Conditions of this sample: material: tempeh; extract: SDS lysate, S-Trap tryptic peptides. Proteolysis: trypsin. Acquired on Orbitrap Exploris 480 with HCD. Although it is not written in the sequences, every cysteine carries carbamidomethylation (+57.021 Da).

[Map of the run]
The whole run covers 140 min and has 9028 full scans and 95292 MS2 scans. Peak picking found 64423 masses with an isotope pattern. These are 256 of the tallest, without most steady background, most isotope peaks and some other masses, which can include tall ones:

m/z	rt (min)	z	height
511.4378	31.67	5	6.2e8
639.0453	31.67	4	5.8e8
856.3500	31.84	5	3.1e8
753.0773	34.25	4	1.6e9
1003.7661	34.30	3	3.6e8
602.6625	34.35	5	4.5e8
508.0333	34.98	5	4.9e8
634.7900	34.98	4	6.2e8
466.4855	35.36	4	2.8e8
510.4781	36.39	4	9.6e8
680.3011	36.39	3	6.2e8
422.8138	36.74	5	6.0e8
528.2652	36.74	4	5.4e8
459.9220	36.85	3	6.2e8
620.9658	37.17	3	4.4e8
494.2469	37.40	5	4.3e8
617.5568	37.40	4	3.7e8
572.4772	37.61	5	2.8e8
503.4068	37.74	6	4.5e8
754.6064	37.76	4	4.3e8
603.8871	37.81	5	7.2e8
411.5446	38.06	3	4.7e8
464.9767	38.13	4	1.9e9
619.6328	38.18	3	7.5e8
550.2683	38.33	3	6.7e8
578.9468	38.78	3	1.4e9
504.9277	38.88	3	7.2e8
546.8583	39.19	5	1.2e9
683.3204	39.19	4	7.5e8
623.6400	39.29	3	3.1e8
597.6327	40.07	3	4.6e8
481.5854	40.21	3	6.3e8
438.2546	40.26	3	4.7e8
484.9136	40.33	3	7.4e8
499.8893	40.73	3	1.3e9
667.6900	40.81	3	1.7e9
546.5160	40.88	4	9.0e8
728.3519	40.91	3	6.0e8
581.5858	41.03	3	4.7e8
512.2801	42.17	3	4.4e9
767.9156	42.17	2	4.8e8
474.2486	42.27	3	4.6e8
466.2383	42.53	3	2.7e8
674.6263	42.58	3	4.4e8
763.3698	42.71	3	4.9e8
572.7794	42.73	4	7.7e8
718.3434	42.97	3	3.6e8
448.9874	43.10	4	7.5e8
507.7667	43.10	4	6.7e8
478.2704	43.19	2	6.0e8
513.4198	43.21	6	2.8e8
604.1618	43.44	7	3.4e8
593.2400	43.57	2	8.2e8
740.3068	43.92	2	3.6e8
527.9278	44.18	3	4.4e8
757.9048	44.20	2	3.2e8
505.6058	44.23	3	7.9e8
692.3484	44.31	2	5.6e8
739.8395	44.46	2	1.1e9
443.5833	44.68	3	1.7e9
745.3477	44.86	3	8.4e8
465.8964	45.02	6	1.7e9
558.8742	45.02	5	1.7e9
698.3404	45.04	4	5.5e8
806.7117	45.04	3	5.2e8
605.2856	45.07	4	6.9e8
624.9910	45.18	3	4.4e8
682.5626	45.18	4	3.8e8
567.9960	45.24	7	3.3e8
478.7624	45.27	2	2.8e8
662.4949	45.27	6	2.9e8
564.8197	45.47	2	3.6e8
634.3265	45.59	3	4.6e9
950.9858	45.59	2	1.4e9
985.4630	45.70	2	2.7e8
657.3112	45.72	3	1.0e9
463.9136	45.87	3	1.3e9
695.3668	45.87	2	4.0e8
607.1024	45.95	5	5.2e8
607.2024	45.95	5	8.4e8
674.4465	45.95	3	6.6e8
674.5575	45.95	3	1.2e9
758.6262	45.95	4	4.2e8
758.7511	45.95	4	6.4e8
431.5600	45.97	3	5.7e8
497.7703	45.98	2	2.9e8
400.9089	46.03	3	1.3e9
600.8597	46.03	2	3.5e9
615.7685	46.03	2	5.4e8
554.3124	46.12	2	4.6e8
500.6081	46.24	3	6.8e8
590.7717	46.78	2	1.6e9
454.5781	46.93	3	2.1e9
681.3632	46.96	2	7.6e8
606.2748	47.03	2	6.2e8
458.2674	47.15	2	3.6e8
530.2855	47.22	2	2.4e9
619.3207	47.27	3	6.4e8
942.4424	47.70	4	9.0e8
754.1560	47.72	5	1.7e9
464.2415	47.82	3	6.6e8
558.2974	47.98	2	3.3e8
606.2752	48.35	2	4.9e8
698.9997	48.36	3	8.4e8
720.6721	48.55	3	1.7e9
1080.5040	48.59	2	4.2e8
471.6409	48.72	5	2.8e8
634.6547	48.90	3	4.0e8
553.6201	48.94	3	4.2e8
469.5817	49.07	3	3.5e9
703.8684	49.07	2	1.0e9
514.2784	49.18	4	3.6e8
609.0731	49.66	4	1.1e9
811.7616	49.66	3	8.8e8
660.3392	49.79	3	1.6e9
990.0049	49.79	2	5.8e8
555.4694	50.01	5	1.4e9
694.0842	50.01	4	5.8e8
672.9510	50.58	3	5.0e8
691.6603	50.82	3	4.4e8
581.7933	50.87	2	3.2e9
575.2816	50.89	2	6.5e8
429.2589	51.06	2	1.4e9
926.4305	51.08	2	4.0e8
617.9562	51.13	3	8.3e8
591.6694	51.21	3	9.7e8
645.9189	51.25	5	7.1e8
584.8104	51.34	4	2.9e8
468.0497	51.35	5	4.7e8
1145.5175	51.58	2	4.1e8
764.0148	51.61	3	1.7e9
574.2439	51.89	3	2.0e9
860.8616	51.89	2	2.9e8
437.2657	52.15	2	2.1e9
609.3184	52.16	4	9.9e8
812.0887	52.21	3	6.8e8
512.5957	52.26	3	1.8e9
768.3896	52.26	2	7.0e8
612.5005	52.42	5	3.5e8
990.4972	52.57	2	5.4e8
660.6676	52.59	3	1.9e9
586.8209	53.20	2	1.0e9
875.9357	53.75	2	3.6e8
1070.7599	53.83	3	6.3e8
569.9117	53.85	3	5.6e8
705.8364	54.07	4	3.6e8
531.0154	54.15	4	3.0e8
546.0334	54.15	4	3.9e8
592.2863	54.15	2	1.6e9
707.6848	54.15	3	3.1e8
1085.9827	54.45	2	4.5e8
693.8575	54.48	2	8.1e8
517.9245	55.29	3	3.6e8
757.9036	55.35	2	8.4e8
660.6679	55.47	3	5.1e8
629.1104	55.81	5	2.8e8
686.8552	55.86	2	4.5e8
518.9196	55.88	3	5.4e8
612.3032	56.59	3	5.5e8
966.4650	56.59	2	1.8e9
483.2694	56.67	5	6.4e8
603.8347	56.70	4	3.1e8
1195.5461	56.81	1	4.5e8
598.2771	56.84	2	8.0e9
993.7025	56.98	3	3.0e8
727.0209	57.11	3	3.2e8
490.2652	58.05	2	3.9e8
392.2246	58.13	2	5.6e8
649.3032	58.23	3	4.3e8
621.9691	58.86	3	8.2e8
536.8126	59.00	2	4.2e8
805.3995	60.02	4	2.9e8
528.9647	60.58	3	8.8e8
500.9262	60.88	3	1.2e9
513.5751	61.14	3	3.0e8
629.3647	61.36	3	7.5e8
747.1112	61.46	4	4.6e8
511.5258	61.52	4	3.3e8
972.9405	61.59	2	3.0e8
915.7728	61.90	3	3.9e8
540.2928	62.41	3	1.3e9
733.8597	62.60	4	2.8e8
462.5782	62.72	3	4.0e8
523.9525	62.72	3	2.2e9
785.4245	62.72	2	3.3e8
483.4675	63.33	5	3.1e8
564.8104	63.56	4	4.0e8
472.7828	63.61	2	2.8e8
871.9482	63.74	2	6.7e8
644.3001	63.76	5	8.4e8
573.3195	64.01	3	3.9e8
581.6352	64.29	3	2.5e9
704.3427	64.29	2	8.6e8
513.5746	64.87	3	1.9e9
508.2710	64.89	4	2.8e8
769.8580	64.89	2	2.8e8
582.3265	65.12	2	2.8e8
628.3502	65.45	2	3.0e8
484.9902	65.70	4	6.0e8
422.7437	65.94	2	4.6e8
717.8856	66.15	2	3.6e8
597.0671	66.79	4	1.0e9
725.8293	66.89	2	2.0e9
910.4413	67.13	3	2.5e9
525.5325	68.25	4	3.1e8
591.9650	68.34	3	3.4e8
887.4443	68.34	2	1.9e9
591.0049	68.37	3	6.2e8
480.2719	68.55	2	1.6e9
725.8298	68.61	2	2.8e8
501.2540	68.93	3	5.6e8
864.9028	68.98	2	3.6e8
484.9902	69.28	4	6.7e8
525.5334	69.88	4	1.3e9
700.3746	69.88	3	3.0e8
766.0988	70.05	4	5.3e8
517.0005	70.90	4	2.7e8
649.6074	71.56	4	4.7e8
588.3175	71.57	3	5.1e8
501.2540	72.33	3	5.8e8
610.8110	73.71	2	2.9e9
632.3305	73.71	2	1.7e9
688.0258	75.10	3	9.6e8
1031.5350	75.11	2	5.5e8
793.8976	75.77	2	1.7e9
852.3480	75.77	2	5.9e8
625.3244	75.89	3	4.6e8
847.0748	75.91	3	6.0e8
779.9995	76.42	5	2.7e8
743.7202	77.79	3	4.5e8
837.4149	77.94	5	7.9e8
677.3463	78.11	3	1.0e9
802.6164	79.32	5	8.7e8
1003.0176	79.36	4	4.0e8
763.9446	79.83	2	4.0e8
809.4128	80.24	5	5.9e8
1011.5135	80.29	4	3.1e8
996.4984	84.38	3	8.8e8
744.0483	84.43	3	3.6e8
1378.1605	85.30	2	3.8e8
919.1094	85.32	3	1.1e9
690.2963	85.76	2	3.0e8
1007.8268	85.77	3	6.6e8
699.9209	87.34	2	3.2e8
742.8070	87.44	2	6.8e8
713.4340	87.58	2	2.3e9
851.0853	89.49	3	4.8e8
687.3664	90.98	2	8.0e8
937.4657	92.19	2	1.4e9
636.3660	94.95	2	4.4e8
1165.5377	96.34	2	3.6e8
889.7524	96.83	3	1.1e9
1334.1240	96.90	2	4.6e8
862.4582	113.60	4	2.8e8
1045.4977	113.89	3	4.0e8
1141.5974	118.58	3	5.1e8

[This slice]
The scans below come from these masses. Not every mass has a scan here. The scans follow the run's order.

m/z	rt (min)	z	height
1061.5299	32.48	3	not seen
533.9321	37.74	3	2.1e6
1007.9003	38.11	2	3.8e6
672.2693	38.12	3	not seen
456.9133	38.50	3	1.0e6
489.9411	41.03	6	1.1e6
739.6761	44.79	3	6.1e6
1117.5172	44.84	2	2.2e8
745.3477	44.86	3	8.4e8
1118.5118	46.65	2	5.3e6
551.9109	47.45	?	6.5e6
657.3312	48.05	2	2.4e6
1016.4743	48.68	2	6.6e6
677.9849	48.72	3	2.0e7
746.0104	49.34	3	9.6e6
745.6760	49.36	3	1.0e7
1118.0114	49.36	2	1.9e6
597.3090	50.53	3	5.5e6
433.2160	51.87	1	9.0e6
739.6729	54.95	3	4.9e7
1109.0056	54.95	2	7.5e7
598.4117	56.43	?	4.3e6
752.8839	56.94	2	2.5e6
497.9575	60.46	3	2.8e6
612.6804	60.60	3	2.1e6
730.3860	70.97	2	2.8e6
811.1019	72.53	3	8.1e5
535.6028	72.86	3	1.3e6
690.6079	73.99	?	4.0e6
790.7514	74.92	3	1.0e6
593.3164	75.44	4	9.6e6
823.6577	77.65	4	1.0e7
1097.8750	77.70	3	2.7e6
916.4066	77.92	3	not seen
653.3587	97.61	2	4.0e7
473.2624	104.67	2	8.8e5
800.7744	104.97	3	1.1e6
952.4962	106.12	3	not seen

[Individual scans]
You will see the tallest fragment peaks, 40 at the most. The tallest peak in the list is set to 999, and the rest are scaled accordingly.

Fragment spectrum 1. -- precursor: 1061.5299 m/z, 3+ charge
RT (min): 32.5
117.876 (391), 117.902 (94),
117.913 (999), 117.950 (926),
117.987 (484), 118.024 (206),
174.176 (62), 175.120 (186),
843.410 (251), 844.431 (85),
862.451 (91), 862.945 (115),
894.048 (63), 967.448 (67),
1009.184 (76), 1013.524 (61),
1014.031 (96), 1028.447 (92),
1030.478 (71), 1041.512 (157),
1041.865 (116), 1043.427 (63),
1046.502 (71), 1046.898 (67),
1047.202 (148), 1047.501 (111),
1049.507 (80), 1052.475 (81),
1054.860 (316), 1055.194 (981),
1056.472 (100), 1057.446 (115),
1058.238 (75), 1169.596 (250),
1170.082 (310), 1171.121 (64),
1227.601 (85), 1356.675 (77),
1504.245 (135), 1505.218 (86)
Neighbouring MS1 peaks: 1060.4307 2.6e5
Peaks accounted for: nothing assigned
Top candidate: unidentified

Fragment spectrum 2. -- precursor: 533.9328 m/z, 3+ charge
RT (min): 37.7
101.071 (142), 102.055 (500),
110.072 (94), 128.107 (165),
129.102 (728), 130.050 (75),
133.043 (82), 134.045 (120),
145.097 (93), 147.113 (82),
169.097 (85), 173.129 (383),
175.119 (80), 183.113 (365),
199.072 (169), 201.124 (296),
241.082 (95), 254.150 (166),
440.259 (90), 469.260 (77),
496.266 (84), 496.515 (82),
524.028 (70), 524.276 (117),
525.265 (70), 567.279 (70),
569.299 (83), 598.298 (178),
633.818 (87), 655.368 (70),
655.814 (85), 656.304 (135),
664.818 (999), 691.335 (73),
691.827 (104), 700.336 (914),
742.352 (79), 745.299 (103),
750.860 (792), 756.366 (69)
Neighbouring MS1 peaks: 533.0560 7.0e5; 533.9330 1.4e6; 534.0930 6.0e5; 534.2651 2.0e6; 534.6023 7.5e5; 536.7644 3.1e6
Peaks accounted for: imm. Q (101.071) | imm. E (102.055) | y1 (134.045) | internal AP (169.097) | a2 (173.129) | b2-H2O (183.113) | b2 (201.124) | b3-H2O (254.150) | y11-H2O^2+ (655.814) | y11-NH3^2+ (656.304) | y11^2+ (664.818) | y12-H2O^2+ (691.335) | y12-NH3^2+ (691.827) | y12^2+ (700.336) | y13-NH3^2+ (742.352) | y6 (745.299) | y13^2+ (750.860)
Top candidate: VTAPAMRKPQQEED (probable, 90%)

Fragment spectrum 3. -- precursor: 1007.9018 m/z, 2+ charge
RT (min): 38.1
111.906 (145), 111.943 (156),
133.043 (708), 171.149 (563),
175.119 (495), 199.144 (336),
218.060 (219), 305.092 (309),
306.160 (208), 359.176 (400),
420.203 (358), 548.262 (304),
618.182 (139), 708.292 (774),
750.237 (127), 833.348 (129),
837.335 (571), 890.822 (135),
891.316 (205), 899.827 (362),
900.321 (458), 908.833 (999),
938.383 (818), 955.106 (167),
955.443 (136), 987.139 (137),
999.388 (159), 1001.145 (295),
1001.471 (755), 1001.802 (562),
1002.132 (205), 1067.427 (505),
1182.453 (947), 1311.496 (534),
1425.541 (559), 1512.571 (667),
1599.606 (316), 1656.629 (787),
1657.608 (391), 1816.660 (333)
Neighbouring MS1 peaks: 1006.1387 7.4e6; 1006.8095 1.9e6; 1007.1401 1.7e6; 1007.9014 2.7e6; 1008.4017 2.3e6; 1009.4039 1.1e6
Peaks accounted for: imm. C(cam) (133.043) | a2 (171.149) | y1 (175.119) | b2 (199.144) | internal CG (218.060) | internal CGS (305.092) | y2 (306.160) | b3 (359.176) | y3 (420.203) | y4 (548.262) | y5 (708.292) | b8 (833.348) | y6 (837.335) | y15-H2O^2+ (899.827) | y15-NH3^2+ (900.321) | y15^2+ (908.833) | y7 (938.383) | precursor-NH3^2+ (999.388) | y8 (1067.427) | y9 (1182.453) | y10 (1311.496) | y11 (1425.541) | y12 (1512.571) | y13 (1599.606) | y14 (1656.629) | y15 (1816.660)
Top candidate: VVCGSSNEDETECQNMR (confident, 99%)

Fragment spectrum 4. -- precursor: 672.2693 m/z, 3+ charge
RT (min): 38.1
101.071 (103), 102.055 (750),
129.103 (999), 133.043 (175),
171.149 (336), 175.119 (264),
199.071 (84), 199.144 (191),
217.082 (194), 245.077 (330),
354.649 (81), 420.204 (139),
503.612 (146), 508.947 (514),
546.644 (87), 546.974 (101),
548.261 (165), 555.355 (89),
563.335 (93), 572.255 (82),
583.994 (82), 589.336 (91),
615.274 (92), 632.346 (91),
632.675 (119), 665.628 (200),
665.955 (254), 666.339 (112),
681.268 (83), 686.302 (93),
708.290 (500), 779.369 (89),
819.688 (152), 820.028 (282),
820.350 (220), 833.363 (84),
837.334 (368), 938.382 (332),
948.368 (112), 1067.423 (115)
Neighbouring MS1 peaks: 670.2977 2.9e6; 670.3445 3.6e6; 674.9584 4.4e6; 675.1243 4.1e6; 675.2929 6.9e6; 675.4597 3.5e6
The same neutral mass as scan 3, in a different charge state and at about the same time. The peaks in common include that scan's b2, y1, y3, y4, y5, y6, y7 and y8.
Peaks accounted for: imm. Q (101.071) | imm. E (102.055) | imm. C(cam) (133.043) | a2 (171.149) | y1 (175.119) | b2 (199.144) | y5^2+ (354.649) | y3 (420.204) | y4 (548.261) | b6-H2O (572.255) | y5 (708.290) | y6 (837.334) | y7 (938.382) | b9 (948.368) | y8 (1067.423)
Top candidate: VVCGSSNEDETECQNMR (confident, 99%)

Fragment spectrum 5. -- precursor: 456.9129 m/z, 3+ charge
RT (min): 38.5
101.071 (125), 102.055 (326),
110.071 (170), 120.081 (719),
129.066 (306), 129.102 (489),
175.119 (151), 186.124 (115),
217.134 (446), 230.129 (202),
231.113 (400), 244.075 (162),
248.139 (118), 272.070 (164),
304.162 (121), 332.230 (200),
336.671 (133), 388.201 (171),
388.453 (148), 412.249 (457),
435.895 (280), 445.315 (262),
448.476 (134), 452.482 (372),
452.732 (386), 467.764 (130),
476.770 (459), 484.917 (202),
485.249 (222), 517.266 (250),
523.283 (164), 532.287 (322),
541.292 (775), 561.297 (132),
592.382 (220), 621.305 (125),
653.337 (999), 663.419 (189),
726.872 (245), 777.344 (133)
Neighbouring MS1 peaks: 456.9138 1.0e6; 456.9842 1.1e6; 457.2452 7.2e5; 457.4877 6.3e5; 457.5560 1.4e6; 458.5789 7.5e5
Peaks accounted for: imm. E (102.055) | imm. F (120.081) | y1-H2O (129.102) | y3 (332.230) | y4 (445.315) | y5 (592.382) | y6 (663.419) | b7 (777.344)
Top candidate: M[+15.9949]KETAEAFLGKK (probable, 90%)

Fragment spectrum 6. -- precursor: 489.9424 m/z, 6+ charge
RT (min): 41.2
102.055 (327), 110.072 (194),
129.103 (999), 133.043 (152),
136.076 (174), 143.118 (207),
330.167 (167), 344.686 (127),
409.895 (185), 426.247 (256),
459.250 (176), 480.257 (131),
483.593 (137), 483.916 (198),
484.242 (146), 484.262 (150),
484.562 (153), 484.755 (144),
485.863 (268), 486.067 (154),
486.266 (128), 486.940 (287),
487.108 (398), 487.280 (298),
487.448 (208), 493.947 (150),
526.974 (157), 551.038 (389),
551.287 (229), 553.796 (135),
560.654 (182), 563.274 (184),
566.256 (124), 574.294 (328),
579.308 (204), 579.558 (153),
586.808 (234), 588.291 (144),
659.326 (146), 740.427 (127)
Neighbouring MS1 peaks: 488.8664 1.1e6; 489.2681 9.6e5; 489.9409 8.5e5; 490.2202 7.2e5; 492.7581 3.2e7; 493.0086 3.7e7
Peaks accounted for: imm. E (102.055) | internal TDL (330.167) | y6^2+ (344.686) | b4 (459.250) | precursor-H2O^6+ (486.940) | precursor-NH3^6+ (487.108) | y14^3+ (493.947) | y15^3+ (526.974) | y16^3+ (560.654) | b10-NH3^2+ (563.274) | y5-NH3 (574.294) | y14^2+ (740.427)
Top candidate: SKKDQENKPSITVVQGPKPGKPTDLSR (possible, 60%)

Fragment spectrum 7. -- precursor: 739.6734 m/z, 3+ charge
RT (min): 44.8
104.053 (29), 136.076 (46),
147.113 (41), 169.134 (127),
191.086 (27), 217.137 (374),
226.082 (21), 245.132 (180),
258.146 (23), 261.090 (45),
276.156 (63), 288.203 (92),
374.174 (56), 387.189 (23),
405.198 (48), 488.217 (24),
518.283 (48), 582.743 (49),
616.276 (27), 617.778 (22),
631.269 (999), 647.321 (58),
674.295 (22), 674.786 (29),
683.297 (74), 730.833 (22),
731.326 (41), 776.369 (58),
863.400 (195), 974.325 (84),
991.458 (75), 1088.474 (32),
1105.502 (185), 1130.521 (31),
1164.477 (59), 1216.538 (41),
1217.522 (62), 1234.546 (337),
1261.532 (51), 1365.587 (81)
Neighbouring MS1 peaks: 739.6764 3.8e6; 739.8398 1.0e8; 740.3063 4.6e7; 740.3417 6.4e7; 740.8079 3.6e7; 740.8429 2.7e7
Peaks accounted for: y1 (147.113) | y2-H2O (258.146) | y2 (276.156) | y3-H2O (387.189) | y3 (405.198) | y7 (776.369)
Top candidate: NNDALSEESHELTNGISEEK picked at isotope +1 (unlikely, 20%); or QHGNIGGPYYGTN[-17.0265]TADTGTGPR (unlikely, 15%); or QHGN[-17.0265]IGGPYYGTNTADTGTGPR (unlikely, 5%)

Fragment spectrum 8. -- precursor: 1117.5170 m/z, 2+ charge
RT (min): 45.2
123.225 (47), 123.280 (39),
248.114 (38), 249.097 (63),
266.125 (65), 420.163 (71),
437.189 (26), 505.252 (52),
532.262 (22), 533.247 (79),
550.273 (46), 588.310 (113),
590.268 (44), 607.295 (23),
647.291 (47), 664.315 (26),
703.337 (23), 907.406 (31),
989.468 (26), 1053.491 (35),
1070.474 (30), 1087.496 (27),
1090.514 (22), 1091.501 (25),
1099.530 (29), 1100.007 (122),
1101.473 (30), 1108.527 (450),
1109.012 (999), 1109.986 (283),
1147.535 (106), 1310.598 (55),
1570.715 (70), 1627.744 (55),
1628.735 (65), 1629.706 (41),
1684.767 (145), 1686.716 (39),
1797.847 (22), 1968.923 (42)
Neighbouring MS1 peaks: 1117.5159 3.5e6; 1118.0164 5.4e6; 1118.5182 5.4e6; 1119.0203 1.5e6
Peaks accounted for: b2-H2O (248.114) | b2-NH3 (249.097) | b2 (266.125) | b4-NH3 (420.163) | b4 (437.189) | b5-H2O (532.262) | b5-NH3 (533.247) | b5 (550.273) | y6 (588.310) | b6-NH3 (590.268) | b6 (607.295) | b7-NH3 (647.291) | b7 (664.315) | y7 (703.337) | b9-NH3 (907.406) | y10 (989.468) | y21^2+ (1053.491) | b10-NH3 (1070.474) | b10 (1087.496) | y11 (1090.514) | precursor-NH3^2+ (1109.012) | y12 (1147.535) | y13 (1310.598) | y15 (1570.715) | y16 (1627.744) | y16 isotope (1628.735) | b16-NH3 (1629.706) | y17 (1684.767) | y18 (1797.847) | y20 (1968.923)
Top candidate: QHGNIGGPYYGTNTADTGTGPR (confident, 99%)

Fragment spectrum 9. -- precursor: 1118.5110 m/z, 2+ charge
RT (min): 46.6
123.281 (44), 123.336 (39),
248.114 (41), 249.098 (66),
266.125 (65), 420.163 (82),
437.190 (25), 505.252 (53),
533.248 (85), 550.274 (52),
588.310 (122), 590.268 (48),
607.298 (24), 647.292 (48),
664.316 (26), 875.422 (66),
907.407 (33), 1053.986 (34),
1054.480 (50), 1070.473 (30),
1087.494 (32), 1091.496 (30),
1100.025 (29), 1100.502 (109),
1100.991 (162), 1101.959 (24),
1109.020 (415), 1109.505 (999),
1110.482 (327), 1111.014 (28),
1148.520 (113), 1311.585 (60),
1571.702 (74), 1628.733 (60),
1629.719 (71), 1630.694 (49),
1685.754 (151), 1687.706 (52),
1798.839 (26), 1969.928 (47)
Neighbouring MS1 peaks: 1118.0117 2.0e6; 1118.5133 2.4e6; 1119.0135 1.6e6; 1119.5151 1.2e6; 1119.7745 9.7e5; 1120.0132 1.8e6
Peaks accounted for: b2-H2O (248.114) | b2-NH3 (249.098) | b2 (266.125) | b4-NH3 (420.163) | b4 (437.190) | b5-NH3 (533.248) | b5 (550.274) | y6 (588.310) | b6-NH3 (590.268) | b6 (607.298) | b7-NH3 (647.292) | b7 (664.316) | y9 (875.422) | b9-NH3 (907.407) | y21^2+ (1053.986) | y21^2+ isotope (1054.480) | b10-NH3 (1070.473) | b10 (1087.494) | y11 (1091.496) | precursor-NH3^2+ (1109.505) | y12 (1148.520) | y13 (1311.585) | y15 (1571.702) | y16 (1628.733) | b16-NH3 (1630.694) | y17 (1685.754) | y18 (1798.839)
Top candidate: QHGNIGGPYYGTN[+0.9840]TADTGTGPR picked at isotope +1 (probable, 90%)

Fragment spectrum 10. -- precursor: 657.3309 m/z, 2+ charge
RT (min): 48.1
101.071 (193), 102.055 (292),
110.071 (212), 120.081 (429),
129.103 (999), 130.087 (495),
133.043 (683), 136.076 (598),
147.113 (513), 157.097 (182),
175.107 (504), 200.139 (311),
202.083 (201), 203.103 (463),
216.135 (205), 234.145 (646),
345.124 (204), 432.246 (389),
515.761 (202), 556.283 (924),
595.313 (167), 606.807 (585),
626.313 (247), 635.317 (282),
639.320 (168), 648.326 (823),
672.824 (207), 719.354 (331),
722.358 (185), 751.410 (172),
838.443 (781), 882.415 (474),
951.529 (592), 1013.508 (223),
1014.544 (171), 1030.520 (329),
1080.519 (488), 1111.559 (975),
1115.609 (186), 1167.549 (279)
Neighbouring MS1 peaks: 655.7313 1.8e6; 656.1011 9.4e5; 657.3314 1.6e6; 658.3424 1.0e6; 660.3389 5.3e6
Peaks accounted for: y1-H2O (129.103) | y1-NH3 (130.087) | imm. C(cam) (133.043) | imm. Y (136.076) | y1 (147.113) | a2 (175.107) | b2 (203.103) | y2-H2O (216.135) | y2 (234.145) | b3-H2O (345.124) | y4 (432.246) | y9^2+ (556.283) | y5 (595.313) | y10^2+ (606.807) | precursor-H2O^2+ (648.326) | b6 (719.354) | y6 (751.410) | y7 (838.443) | b7 (882.415) | y8 (951.529) | b9 (1080.519) | y9 (1111.559) | b10 (1167.549)
Top candidate: TTCLSRYPTSK (confident, 99%)

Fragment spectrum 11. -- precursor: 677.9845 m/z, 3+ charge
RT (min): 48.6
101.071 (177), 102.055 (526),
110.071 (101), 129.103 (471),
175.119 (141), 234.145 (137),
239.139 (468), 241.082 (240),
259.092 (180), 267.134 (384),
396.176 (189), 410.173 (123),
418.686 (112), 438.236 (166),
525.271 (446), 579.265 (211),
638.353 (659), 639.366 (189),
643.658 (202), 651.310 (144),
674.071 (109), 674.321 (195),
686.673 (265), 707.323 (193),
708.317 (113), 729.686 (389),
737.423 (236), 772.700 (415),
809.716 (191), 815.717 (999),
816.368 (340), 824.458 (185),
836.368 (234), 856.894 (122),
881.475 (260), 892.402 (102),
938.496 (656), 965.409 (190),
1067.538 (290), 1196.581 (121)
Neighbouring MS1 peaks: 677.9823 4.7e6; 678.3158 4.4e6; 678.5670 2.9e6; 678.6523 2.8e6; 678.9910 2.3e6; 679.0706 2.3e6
Peaks accounted for: imm. Q (101.071) | imm. E (102.055) | imm. H (110.071) | y1-H2O (129.103) | y2 (234.145) | b7-NH3^2+ (410.173) | b7^2+ (418.686) | y4 (438.236) | y5 (525.271) | b5 (579.265) | y6 (638.353) | b6 (707.323) | y7 (737.423) | y8 (824.458) | b7 (836.368) | y9 (881.475) | y10 (938.496) | b8 (965.409) | y11 (1067.538) | y12 (1196.581)
Top candidate: GQHQQQEEEGGSVLSGFSK (confident, 99%)

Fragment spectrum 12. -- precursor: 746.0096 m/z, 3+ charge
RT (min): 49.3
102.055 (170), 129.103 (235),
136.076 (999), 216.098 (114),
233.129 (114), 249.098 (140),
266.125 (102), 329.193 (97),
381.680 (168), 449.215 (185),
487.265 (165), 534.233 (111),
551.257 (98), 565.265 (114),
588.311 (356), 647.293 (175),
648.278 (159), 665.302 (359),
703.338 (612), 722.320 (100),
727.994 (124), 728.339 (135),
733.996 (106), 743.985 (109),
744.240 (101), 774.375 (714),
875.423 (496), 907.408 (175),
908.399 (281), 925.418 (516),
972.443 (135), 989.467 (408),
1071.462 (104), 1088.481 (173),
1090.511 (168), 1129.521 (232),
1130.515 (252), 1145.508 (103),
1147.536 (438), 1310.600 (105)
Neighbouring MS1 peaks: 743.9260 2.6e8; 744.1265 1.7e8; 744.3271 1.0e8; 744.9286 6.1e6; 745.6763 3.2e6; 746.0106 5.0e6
Peaks accounted for: imm. Y (136.076) | internal TN (216.098) | b2-NH3 (249.098) | b2 (266.125) | y3 (329.193) | b8^2+ (381.680) | y5 (487.265) | b5-NH3 (534.233) | b5 (551.257) | y12-H2O^2+ (565.265) | y6 (588.311) | b7-H2O (647.293) | b7-NH3 (648.278) | b7 (665.302) | y7 (703.338) | b14-H2O^2+ (722.320) | y8 (774.375) | y9 (875.423) | b9-H2O (907.408) | b9-NH3 (908.399) | b9 (925.418) | y10-NH3 (972.443) | y10 (989.467) | b10-NH3 (1071.462) | b10 (1088.481) | y11 (1090.511) | y12-H2O (1129.521) | y12-NH3 (1130.515) | b11 (1145.508) | y12 (1147.536) | y13 (1310.600)
Top candidate: QHGN[+0.9840]IGGPYYGTNTADTGTGPR picked at isotope +1 (probable, 90%)

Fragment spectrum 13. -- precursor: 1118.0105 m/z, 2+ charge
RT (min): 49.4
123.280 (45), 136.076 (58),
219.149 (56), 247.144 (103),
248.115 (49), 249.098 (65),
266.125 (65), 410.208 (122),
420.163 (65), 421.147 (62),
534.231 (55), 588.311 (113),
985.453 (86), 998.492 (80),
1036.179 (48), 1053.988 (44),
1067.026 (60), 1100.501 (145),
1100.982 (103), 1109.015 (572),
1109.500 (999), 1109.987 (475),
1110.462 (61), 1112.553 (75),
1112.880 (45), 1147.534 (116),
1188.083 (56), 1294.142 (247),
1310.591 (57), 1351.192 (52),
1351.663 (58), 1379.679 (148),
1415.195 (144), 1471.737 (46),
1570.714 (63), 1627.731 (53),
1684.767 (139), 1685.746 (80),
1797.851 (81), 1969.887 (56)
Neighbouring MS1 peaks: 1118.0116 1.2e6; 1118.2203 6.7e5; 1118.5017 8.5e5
Relative to scan 8, this peptide measures about 0.99 Da heavier. The peaks in common include that scan's b2, y6, y12, y13, y15, y16, y17 and y18. Moved by the same mass, divided by the ion's charge: scan 8's y20 to 1969.887, y21^2+ to 1053.988.
Peaks accounted for: imm. Y (136.076) | b2-H2O (248.115) | b2-NH3 (249.098) | b2 (266.125) | b4-H2O (420.163) | b4-NH3 (421.147) | b5-NH3 (534.231) | y6 (588.311) | y20^2+ (985.453) | y21^2+ (1053.988) | precursor-H2O^2+ (1109.015) | precursor-NH3^2+ (1109.500) | y12 (1147.534) | y13 (1310.591) | y15 (1570.714) | y16 (1627.731) | y17 (1684.767) | y18 (1797.851) | y20 (1969.887)
Top candidate: QHGN[+0.9840]IGGPYYGTNTADTGTGPR (probable, 85%)

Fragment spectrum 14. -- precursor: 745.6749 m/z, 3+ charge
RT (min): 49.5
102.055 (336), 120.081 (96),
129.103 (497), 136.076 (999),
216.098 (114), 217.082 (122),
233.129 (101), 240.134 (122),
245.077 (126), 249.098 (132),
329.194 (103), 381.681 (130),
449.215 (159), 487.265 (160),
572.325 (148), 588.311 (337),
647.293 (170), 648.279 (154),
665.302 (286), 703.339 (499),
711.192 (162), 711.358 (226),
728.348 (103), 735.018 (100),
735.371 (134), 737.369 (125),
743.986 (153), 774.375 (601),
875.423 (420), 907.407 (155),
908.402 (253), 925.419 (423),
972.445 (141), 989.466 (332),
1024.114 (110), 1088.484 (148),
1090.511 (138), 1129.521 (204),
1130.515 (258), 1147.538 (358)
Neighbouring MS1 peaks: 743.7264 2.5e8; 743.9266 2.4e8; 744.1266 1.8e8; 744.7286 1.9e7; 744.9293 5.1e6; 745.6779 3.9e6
Relative to scan 8, the neutral mass is about 0.98 Da heavier. Shared peaks include scan 8's y6, y7, y10, y11 and y12. Moved by the same mass: that scan's b7 to 665.302, b10 to 1088.484.
Peaks accounted for: imm. Y (136.076) | internal TN (216.098) | internal DT (217.082) | b2-NH3 (249.098) | y3 (329.194) | b8^2+ (381.681) | y5 (487.265) | y6 (588.311) | b7-H2O (647.293) | b7-NH3 (648.279) | b7 (665.302) | y7 (703.339) | y8 (774.375) | y9 (875.423) | b9-H2O (907.407) | b9 (925.419) | y10-NH3 (972.445) | y10 (989.466) | b10 (1088.484) | y11 (1090.511) | y12-H2O (1129.521) | y12-NH3 (1130.515) | y12 (1147.538)
Top candidate: QHGN[+0.9840]IGGPYYGTNTADTGTGPR (likely, 70%); or Q[+0.9840]HGNIGGPYYGTNTADTGTGPR (unlikely, 20%)

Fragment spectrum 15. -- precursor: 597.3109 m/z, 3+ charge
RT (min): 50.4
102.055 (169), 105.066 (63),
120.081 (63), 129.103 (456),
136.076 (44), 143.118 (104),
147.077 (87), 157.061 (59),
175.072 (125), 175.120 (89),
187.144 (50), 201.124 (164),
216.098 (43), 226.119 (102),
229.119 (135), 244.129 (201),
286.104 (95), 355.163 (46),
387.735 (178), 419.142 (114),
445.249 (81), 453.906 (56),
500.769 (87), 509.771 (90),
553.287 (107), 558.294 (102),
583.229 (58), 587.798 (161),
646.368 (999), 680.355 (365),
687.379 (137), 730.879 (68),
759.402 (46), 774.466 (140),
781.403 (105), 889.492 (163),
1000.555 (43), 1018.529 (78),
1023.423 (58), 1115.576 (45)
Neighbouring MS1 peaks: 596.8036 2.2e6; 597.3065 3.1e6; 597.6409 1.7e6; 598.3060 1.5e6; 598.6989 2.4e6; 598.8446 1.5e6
Peaks accounted for: imm. E (102.055) | imm. F (120.081) | y1 (175.120) | a2 (201.124) | b2 (229.119) | y11^2+ (558.294) | y13^2+ (680.355) | y7 (687.379) | y14^2+ (730.879) | y15^2+ (781.403) | y10 (1000.555) | y11 (1115.576)
Top candidate: VETTPFDGQKPGTSGLR (probable, 90%)

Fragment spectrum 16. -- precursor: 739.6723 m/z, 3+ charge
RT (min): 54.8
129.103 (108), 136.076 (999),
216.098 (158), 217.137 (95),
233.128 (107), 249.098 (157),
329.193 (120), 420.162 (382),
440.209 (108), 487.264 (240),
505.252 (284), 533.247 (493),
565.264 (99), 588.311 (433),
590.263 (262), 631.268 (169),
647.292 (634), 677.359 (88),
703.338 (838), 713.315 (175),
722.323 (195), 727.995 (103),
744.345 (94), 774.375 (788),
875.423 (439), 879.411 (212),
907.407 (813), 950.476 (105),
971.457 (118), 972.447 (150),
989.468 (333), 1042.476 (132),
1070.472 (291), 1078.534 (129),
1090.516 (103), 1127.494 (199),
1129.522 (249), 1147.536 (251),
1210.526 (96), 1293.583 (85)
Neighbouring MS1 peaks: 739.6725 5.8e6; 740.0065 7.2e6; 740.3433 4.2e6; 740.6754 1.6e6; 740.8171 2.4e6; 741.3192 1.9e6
Relative to scan 8, the neutral mass is about 17.02 Da lighter. The peaks in common include scan 8's y6, y7, y10, y11 and y12. Shifted by that mass: that scan's b2 to 249.098, b4 to 420.162, b5 to 533.247, b7 to 647.292, b10 to 1070.472.
Peaks accounted for: imm. Y (136.076) | internal TN (216.098) | b2 (249.098) | y3 (329.193) | b4 (420.162) | y5 (487.264) | a5 (505.252) | b5 (533.247) | y12-H2O^2+ (565.264) | y6 (588.311) | b7 (647.292) | y7 (703.338) | b14-H2O^2+ (713.315) | b14^2+ (722.323) | b8 (744.345) | y8 (774.375) | y9 (875.423) | a9 (879.411) | b9 (907.407) | y10-H2O (971.457) | y10-NH3 (972.447) | y10 (989.468) | a10 (1042.476) | b10 (1070.472) | y11 (1090.516) | b11 (1127.494) | y12-H2O (1129.522) | y12 (1147.536) | b12-H2O (1210.526) | y13-NH3 (1293.583)
Top candidate: [-17.0265]-QHGNIGGPYYGTNTADTGTGPR (confident, 99%)

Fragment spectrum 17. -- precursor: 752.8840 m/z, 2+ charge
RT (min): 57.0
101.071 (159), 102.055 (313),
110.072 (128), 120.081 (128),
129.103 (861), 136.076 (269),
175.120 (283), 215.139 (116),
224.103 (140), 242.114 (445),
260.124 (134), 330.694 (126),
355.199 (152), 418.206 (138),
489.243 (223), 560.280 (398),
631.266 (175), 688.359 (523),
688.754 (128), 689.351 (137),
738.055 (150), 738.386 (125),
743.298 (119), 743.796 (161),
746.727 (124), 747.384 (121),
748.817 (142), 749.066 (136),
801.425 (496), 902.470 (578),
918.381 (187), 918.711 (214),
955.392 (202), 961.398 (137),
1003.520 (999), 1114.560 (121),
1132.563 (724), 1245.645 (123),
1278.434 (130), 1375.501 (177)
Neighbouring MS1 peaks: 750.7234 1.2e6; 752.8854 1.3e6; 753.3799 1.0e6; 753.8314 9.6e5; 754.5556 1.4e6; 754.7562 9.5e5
Peaks accounted for: imm. Q (101.071) | imm. E (102.055) | y1 (175.120) | internal TL (215.139) | b3-H2O (242.114) | b3 (260.124) | b4-H2O (355.199) | y3 (418.206) | y4 (489.243) | y5 (560.280) | y7 (801.425) | y8 (902.470) | y9 (1003.520) | y10-H2O (1114.560) | y10 (1132.563) | y11 (1245.645)
Top candidate: ASTLETTLQAANER (confident, 99%)

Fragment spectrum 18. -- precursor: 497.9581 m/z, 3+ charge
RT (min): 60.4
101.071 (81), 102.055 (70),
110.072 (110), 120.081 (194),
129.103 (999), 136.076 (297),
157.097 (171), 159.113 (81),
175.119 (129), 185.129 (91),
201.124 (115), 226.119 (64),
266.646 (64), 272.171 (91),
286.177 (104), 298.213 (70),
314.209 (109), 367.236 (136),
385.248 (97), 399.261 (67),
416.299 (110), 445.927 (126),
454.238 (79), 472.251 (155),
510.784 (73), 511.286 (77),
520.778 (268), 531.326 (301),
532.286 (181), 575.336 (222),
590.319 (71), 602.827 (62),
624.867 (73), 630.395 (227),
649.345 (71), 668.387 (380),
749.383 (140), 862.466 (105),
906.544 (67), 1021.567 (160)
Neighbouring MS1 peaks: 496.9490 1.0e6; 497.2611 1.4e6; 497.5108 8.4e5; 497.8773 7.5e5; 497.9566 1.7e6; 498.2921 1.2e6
Peaks accounted for: a2 (129.103) | imm. Y (136.076) | b2 (157.097) | y1 (175.119) | b3-H2O (226.119) | internal VSV (286.177) | y3 (416.299) | y11^3+ (445.927) | y8^2+ (511.286) | y4 (531.326) | y9^2+ (575.336) | b11^2+ (602.827) | y10^2+ (624.867) | y5 (630.395) | y11^2+ (668.387) | b7 (749.383) | b8 (862.466) | y7 (906.544) | y8 (1021.567)
Top candidate: GVSVKDYLVDKLR (confident, 99%)

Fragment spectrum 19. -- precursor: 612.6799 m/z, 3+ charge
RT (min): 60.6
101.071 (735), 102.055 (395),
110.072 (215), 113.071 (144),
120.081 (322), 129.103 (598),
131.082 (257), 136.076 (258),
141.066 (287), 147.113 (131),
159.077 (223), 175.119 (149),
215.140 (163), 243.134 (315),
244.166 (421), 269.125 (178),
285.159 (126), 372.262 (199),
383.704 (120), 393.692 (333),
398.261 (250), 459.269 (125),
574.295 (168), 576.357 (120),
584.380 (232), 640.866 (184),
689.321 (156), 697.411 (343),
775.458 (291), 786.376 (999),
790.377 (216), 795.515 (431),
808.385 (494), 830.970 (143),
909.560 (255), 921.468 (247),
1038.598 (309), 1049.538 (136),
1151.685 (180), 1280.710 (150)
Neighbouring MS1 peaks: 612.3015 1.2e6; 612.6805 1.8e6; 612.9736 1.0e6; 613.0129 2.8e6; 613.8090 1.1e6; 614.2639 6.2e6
Peaks accounted for: imm. Q (101.071) | imm. E (102.055) | y1-H2O (129.103) | a2 (131.082) | b2-H2O (141.066) | y1 (147.113) | b2 (159.077) | y2 (244.166) | b3-H2O (269.125) | internal QGV (285.159) | y3 (372.262) | y7^2+ (398.261) | y11^2+ (640.866) | y12^2+ (697.411) | y14^2+ (775.458) | y7 (795.515) | y15-NH3^2+ (830.970) | y8 (909.560) | y9 (1038.598) | y10 (1151.685) | y11 (1280.710)
Top candidate: GTQGVIEIENPNLVKPK (confident, 99%)
Probable co-eluting peptide: EVIHDVDIQPDDAAAAR [z=3] - y1 (175.119) | y5 (459.269) | y6 (574.295) | y7 (689.321) | y8 (786.376) | b7 (808.385) | b8 (921.468)

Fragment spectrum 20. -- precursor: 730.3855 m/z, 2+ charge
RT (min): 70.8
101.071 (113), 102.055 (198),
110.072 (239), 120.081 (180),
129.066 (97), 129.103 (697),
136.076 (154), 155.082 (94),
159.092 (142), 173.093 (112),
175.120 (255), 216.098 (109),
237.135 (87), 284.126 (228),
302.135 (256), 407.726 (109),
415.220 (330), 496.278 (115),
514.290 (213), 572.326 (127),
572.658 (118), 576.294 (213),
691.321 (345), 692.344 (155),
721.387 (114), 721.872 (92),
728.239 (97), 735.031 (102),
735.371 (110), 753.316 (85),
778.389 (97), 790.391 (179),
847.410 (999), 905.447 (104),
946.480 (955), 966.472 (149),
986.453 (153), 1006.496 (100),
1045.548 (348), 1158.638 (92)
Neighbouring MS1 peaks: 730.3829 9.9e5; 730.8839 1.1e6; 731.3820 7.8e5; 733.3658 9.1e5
Peaks accounted for: imm. E (102.055) | b2-H2O (155.082) | b2 (173.093) | y1 (175.120) | b3-H2O (284.126) | b3 (302.135) | b4 (415.220) | b5-H2O (496.278) | b5 (514.290) | y6 (576.294) | y7 (691.321) | precursor-NH3^2+ (721.872) | y8 (790.391) | y9 (847.410) | y10 (946.480) | y11 (1045.548) | y12 (1158.638)
Top candidate: ATELVVGVDGGGMVR (confident, 99%)

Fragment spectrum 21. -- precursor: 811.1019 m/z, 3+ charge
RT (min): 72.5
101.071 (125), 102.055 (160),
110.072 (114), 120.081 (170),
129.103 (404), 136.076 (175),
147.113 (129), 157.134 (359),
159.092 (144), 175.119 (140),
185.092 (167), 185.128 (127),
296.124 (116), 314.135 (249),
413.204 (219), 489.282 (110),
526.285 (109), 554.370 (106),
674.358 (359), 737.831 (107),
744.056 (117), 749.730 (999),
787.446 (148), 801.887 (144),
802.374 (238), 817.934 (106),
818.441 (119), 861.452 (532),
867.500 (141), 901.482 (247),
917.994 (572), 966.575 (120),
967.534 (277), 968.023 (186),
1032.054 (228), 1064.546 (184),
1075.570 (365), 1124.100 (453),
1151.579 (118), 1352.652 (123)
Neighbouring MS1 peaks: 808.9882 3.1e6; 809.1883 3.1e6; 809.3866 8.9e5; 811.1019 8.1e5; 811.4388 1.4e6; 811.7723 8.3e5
Peaks accounted for: imm. Q (101.071) | imm. E (102.055) | y1-H2O (129.103) | imm. Y (136.076) | y1 (147.113) | a2 (157.134) | b2 (185.128) | internal PSE-H2O (296.124) | internal PSE (314.135) | internal PSEV (413.204) | internal PSEVL (526.285) | y20^3+ (749.730) | y14^2+ (817.934) | y14^2+ isotope (818.441) | y15^2+ (861.452) | y16^2+ (917.994) | y17^2+ (967.534) | y18^2+ (1032.054) | y19^2+ (1075.570) | y20^2+ (1124.100)
Top candidate: AIPSEVLSNSYNLGQSQVRQLK (probable, 90%)

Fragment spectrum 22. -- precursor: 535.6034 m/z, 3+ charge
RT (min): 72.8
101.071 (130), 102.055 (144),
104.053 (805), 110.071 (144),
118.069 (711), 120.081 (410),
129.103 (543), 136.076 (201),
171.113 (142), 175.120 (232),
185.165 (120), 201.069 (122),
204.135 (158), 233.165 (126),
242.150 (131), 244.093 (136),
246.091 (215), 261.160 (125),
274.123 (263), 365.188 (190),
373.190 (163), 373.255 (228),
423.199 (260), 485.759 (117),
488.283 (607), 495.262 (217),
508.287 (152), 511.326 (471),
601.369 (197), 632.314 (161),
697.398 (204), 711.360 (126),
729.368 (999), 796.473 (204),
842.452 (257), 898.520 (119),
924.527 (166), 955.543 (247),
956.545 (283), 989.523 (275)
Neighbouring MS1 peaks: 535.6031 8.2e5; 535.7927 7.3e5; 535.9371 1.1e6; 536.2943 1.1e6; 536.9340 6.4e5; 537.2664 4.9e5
Peaks accounted for: imm. E (102.055) | imm. M (104.053) | imm. H (110.071) | imm. F (120.081) | y1-H2O (129.103) | internal GAL (242.150) | b2 (246.091) | y6^2+ (365.188) | y4 (495.262) | y5 (632.314) | y6-H2O (711.360) | y6 (729.368) | y7 (842.452) | y8 (989.523)
Top candidate: MNEGALFLPHFNSK (probable, 90%)

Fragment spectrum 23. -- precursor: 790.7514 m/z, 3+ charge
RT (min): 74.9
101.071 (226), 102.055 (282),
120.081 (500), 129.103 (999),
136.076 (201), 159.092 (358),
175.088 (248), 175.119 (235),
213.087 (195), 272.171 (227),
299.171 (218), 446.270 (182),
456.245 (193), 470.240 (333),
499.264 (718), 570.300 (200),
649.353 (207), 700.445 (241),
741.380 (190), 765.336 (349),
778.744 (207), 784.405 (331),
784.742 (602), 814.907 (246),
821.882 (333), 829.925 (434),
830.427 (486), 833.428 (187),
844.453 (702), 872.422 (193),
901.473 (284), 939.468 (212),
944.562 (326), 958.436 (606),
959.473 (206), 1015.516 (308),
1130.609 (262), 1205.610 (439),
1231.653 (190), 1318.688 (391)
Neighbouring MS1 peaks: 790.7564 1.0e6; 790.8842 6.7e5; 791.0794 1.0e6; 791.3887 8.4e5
Peaks accounted for: imm. E (102.055) | a2 (129.103) | b5 (456.245) | b9^2+ (470.240) | b11^2+ (570.300) | b8-H2O (784.405) | precursor-H2O^3+ (784.742) | b18-NH3^2+ (833.428) | b9 (939.468) | y20^2+ (1015.516) | y12 (1130.609) | y13 (1231.653) | y14 (1318.688)
Top candidate: VGLADKMSHISTGGGASLELLEGK (probable, 90%)

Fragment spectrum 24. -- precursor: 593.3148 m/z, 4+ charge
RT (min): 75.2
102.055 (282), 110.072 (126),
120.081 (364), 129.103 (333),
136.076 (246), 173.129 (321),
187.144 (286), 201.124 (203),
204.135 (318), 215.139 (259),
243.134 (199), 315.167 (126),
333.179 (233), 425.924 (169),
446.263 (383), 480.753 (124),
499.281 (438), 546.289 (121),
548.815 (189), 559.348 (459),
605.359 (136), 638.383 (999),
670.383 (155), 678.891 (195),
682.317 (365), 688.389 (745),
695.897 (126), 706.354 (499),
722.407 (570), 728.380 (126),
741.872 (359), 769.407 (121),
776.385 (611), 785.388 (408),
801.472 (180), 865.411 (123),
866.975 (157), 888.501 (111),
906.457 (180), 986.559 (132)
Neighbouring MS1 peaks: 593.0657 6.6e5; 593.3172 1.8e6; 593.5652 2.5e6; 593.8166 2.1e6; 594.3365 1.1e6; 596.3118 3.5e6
Peaks accounted for: imm. E (102.055) | imm. H (110.072) | a2 (129.103) | internal IS-CO (173.129) | internal IS (201.124) | y2 (204.135) | internal LE-CO (215.139) | internal LE (243.134) | y3-H2O (315.167) | y3 (333.179) | y4 (446.263) | y5 (559.348) | y6-H2O (670.383) | y6 (688.389) | b15^2+ (706.354) | b16^2+ (741.872) | b17-H2O^2+ (776.385) | b17^2+ (785.388) | y7 (801.472) | y8 (888.501) | b19^2+ (906.457)
Top candidate: VGLADKMSHISTGGGASLELLEGK (probable, 90%)

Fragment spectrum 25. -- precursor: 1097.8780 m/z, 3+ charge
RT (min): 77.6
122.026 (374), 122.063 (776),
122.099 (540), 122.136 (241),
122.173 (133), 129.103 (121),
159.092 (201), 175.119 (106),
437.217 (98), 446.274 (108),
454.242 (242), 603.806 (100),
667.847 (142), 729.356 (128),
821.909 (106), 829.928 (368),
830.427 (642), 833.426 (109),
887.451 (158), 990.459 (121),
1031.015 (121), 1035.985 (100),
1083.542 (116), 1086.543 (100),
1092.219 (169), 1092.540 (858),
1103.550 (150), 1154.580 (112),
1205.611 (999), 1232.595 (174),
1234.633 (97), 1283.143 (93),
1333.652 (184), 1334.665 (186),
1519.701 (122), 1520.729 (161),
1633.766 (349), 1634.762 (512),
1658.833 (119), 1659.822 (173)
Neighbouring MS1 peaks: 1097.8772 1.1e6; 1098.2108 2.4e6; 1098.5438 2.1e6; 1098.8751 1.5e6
Peaks accounted for: imm. W (159.092) | y1 (175.119) | y4 (446.274) | internal PNNK (454.242) | b6 (729.356) | y15^2+ (829.928) | y15^2+ isotope (830.427) | y8 (833.426) | b9 (990.459) | b19-H2O^2+ (1083.542) | b10-NH3 (1086.543) | b19^2+ (1092.540) | b10 (1103.550) | y11 (1205.611) | b11 (1232.595) | b12 (1333.652) | b12 isotope (1334.665) | b13 (1519.701) | b14 (1633.766) | b14 isotope (1634.762) | y15 (1658.833) | y15 isotope (1659.822)
Top candidate: NRIESEGGFIETWNPNNKPFQCAGVALSR (probable, 90%)

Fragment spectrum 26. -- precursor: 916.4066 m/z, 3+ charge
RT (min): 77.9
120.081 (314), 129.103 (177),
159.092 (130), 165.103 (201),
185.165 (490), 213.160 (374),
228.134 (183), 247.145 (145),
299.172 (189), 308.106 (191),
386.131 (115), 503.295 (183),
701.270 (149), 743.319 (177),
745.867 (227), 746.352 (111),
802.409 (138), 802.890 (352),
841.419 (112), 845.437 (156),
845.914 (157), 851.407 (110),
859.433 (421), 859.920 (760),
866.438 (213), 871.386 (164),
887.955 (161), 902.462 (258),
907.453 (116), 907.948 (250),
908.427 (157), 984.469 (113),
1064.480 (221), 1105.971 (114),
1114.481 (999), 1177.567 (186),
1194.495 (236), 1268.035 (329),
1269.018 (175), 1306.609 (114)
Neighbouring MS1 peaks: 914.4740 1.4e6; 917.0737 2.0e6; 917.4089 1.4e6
Peaks accounted for: imm. F (120.081) | a2 (185.165) | b2 (213.160) | y3 (386.131) | y6 (701.270) | y8 (871.386) | y9 (984.469) | y20-NH3^2+ (1105.971) | y20^2+ (1114.481) | y21^2+ (1194.495) | y22^2+ (1268.035)
Top candidate: LVFCPQQAEDDKCGDIGISIDHDD (probable, 90%)

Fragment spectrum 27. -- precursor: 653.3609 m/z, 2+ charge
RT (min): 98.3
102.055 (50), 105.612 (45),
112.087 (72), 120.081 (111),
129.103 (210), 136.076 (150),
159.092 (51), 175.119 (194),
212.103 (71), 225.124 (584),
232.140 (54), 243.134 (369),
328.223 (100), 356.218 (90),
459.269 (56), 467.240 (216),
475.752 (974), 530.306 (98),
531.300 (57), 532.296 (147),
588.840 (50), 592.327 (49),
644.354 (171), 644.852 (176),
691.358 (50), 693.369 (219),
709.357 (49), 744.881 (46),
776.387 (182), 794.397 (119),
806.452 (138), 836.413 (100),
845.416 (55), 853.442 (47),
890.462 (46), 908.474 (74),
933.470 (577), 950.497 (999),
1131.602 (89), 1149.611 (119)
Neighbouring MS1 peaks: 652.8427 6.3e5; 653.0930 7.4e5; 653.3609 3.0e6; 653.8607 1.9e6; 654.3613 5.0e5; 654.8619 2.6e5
Peaks accounted for: a1 (102.055) | imm. R-NH3 (112.087) | imm. F (120.081) | y1 (175.119) | internal PN (212.103) | b2-H2O (225.124) | b2 (243.134) | a3 (328.223) | b3 (356.218) | y8-NH3^2+ (467.240) | y8^2+ (475.752) | y9^2+ (532.296) | y10^2+ (588.840) | y5 (592.327) | precursor-H2O^2+ (644.354) | precursor-NH3^2+ (644.852) | y7-NH3 (836.413) | y7 (853.442) | y8-NH3 (933.470) | y8 (950.497) | b10 (1131.602)
Top candidate: [+42.0106]-SLIPNFFGGRR (confident, 98%)

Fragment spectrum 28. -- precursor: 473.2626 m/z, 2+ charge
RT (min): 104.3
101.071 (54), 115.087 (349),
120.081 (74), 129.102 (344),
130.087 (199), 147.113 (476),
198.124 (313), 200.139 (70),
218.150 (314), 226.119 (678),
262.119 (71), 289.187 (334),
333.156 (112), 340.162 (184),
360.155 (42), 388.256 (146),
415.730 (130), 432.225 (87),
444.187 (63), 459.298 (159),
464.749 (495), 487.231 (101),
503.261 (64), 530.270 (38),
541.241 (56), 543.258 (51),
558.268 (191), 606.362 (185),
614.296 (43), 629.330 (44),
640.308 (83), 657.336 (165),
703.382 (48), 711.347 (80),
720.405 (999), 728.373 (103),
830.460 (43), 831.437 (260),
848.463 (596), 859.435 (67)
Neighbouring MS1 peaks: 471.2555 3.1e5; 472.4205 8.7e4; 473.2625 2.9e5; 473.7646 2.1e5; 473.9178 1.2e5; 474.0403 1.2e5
Peaks accounted for: imm. Q (101.071) | imm. F (120.081) | y1-H2O (129.102) | y1-NH3 (130.087) | y1 (147.113) | a2 (198.124) | y2-H2O (200.139) | y2 (218.150) | b2 (226.119) | internal NF (262.119) | y3 (289.187) | internal NFA (333.156) | b3 (340.162) | y4 (388.256) | internal NFAV (432.225) | y5 (459.298) | precursor-NH3^2+ (464.749) | b4 (487.231) | a5 (530.270) | b5-NH3 (541.241) | b5 (558.268) | y6 (606.362) | b6-NH3 (640.308) | b6 (657.336) | y7-NH3 (703.382) | b7-NH3 (711.347) | y7 (720.405) | b7 (728.373) | y8-NH3 (831.437) | y8 (848.463)
Top candidate: PQNFAVAAK (confident, 99%)

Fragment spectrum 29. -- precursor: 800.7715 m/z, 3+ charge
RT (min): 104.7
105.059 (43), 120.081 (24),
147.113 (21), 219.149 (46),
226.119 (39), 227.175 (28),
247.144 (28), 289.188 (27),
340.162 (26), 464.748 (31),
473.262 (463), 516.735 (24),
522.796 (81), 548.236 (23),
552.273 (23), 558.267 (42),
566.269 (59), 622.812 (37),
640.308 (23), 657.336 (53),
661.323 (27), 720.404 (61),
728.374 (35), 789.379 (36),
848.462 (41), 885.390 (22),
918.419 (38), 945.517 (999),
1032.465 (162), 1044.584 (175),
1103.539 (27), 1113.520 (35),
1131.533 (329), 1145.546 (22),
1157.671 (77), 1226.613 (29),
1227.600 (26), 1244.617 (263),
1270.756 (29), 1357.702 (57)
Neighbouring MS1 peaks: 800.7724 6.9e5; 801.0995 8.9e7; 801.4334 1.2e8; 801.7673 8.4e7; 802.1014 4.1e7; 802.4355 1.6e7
Peaks accounted for: imm. F (120.081) | a2 (219.149) | b2 (247.144) | b5 (548.236) | b10^2+ (566.269) | b6 (661.323) | b7 (789.379) | b8 (918.419) | b10-H2O (1113.520) | b10 (1131.533)
Top candidate: VFDGELQEGRVLIVPQNFVVAA (likely, 80%)

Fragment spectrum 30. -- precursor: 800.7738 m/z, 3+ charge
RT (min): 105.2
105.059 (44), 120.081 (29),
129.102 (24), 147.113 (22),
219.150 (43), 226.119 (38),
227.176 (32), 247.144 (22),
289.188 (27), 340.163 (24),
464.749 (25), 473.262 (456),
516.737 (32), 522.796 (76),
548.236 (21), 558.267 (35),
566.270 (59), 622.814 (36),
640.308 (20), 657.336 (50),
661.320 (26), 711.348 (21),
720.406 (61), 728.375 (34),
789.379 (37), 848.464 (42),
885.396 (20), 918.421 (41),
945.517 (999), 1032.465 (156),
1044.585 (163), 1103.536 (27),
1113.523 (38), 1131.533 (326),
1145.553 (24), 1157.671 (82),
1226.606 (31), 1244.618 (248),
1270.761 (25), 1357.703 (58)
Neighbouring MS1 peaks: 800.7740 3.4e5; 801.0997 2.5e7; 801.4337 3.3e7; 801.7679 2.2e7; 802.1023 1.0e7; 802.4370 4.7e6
Peaks accounted for: imm. F (120.081) | a2 (219.150) | b2 (247.144) | b5 (548.236) | b10^2+ (566.270) | b6 (661.320) | b7 (789.379) | b8 (918.421) | b10-H2O (1113.523) | b10 (1131.533)
Top candidate: VFDGELQEGRVLIVPQNFVVAA (likely, 75%)

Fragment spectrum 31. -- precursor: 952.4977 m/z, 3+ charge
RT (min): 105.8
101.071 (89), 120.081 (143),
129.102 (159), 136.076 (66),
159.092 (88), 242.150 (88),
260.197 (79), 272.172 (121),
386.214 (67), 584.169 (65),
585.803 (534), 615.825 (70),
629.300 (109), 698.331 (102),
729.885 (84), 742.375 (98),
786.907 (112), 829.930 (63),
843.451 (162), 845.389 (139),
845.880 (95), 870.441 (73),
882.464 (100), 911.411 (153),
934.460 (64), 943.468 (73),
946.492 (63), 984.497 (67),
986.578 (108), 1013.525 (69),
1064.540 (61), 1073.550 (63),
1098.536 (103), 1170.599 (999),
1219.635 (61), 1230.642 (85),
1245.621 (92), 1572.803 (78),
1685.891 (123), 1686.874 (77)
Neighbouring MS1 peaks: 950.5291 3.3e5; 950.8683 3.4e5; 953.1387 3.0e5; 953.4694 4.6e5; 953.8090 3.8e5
Peaks accounted for: imm. Q (101.071) | y1-H2O (129.102) | internal LQ (242.150) | y2 (260.197) | y11^2+ (585.803) | b11^2+ (615.825) | b13^2+ (729.885) | b14^2+ (786.907) | b15^2+ (843.451) | precursor-H2O^3+ (946.492) | b9 (986.578) | y10 (1073.550) | y11 (1170.599) | b11 (1230.642) | b14 (1572.803) | b15 (1685.891)
Top candidate: GILQPHNLIDELDNIPGDDQAIVDLK (probable, 90%)

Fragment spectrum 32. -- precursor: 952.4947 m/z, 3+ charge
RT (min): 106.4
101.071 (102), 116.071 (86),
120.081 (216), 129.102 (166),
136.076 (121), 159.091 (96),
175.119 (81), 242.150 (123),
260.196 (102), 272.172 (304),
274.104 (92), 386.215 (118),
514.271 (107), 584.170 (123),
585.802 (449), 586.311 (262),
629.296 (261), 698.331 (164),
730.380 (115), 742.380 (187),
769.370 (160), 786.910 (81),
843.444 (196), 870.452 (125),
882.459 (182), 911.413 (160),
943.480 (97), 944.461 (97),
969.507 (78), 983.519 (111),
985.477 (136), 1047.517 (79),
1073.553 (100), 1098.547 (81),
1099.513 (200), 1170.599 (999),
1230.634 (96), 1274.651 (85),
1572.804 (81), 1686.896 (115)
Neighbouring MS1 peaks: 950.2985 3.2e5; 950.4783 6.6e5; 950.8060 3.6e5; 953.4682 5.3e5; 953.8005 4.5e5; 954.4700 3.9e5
Same precursor as scan 31. The peaks in common include that scan's b11, b14, b14^2+, b15^2+, y2, y10, y11 and y11^2+.
Peaks accounted for: imm. Q (101.071) | y1-H2O (129.102) | y2 (260.196) | y11^2+ (585.802) | b14^2+ (786.910) | b15^2+ (843.444) | y10 (1073.553) | y11 (1170.599) | b11 (1230.634) | b14 (1572.804)
Top candidate: GILQPHNLIDELDNIPGDDQAIVDLK (possible, 60%)

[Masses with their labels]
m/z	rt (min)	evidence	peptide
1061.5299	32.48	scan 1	unknown
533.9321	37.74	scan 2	VTAPAMRKPQQEED
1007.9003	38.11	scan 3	VVCGSSNEDETECQNMR
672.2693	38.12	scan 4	VVCGSSNEDETECQNMR
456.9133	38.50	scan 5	M[+15.9949]KETAEAFLGKK
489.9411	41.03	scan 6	SKKDQENKPSITVVQGPKPGKPTDLSR (uncertain)
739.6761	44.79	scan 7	NNDALSEESHELTNGISEEK picked at isotope +1 (only a guess)
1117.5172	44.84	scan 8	QHGNIGGPYYGTNTADTGTGPR
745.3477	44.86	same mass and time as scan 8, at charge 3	QHGNIGGPYYGTNTADTGTGPR
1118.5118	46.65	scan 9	QHGNIGGPYYGTN[+0.9840]TADTGTGPR picked at isotope +1
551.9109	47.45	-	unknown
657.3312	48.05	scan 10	TTCLSRYPTSK
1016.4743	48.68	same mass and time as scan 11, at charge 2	GQHQQQEEEGGSVLSGFSK
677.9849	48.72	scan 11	GQHQQQEEEGGSVLSGFSK
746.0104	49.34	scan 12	QHGN[+0.9840]IGGPYYGTNTADTGTGPR picked at isotope +1
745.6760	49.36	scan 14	QHGN[+0.9840]IGGPYYGTNTADTGTGPR (site uncertain)
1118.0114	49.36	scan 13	QHGN[+0.9840]IGGPYYGTNTADTGTGPR
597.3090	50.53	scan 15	VETTPFDGQKPGTSGLR
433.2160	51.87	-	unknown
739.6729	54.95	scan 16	[-17.0265]-QHGNIGGPYYGTNTADTGTGPR
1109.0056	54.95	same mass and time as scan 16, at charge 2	[-17.0265]-QHGNIGGPYYGTNTADTGTGPR
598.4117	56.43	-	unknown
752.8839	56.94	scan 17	ASTLETTLQAANER
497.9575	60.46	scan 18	GVSVKDYLVDKLR
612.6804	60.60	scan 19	GTQGVIEIENPNLVKPK
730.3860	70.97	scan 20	ATELVVGVDGGGMVR
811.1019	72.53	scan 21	AIPSEVLSNSYNLGQSQVRQLK
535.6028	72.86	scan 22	MNEGALFLPHFNSK
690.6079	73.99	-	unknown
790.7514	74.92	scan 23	VGLADKMSHISTGGGASLELLEGK
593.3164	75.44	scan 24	VGLADKMSHISTGGGASLELLEGK
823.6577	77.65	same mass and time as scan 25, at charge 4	NRIESEGGFIETWNPNNKPFQCAGVALSR
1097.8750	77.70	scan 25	NRIESEGGFIETWNPNNKPFQCAGVALSR
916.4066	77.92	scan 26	LVFCPQQAEDDKCGDIGISIDHDD
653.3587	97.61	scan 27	[+42.0106]-SLIPNFFGGRR
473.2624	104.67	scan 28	PQNFAVAAK
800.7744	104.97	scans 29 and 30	VFDGELQEGRVLIVPQNFVVAA (uncertain)
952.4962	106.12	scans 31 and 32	GILQPHNLIDELDNIPGDDQAIVDLK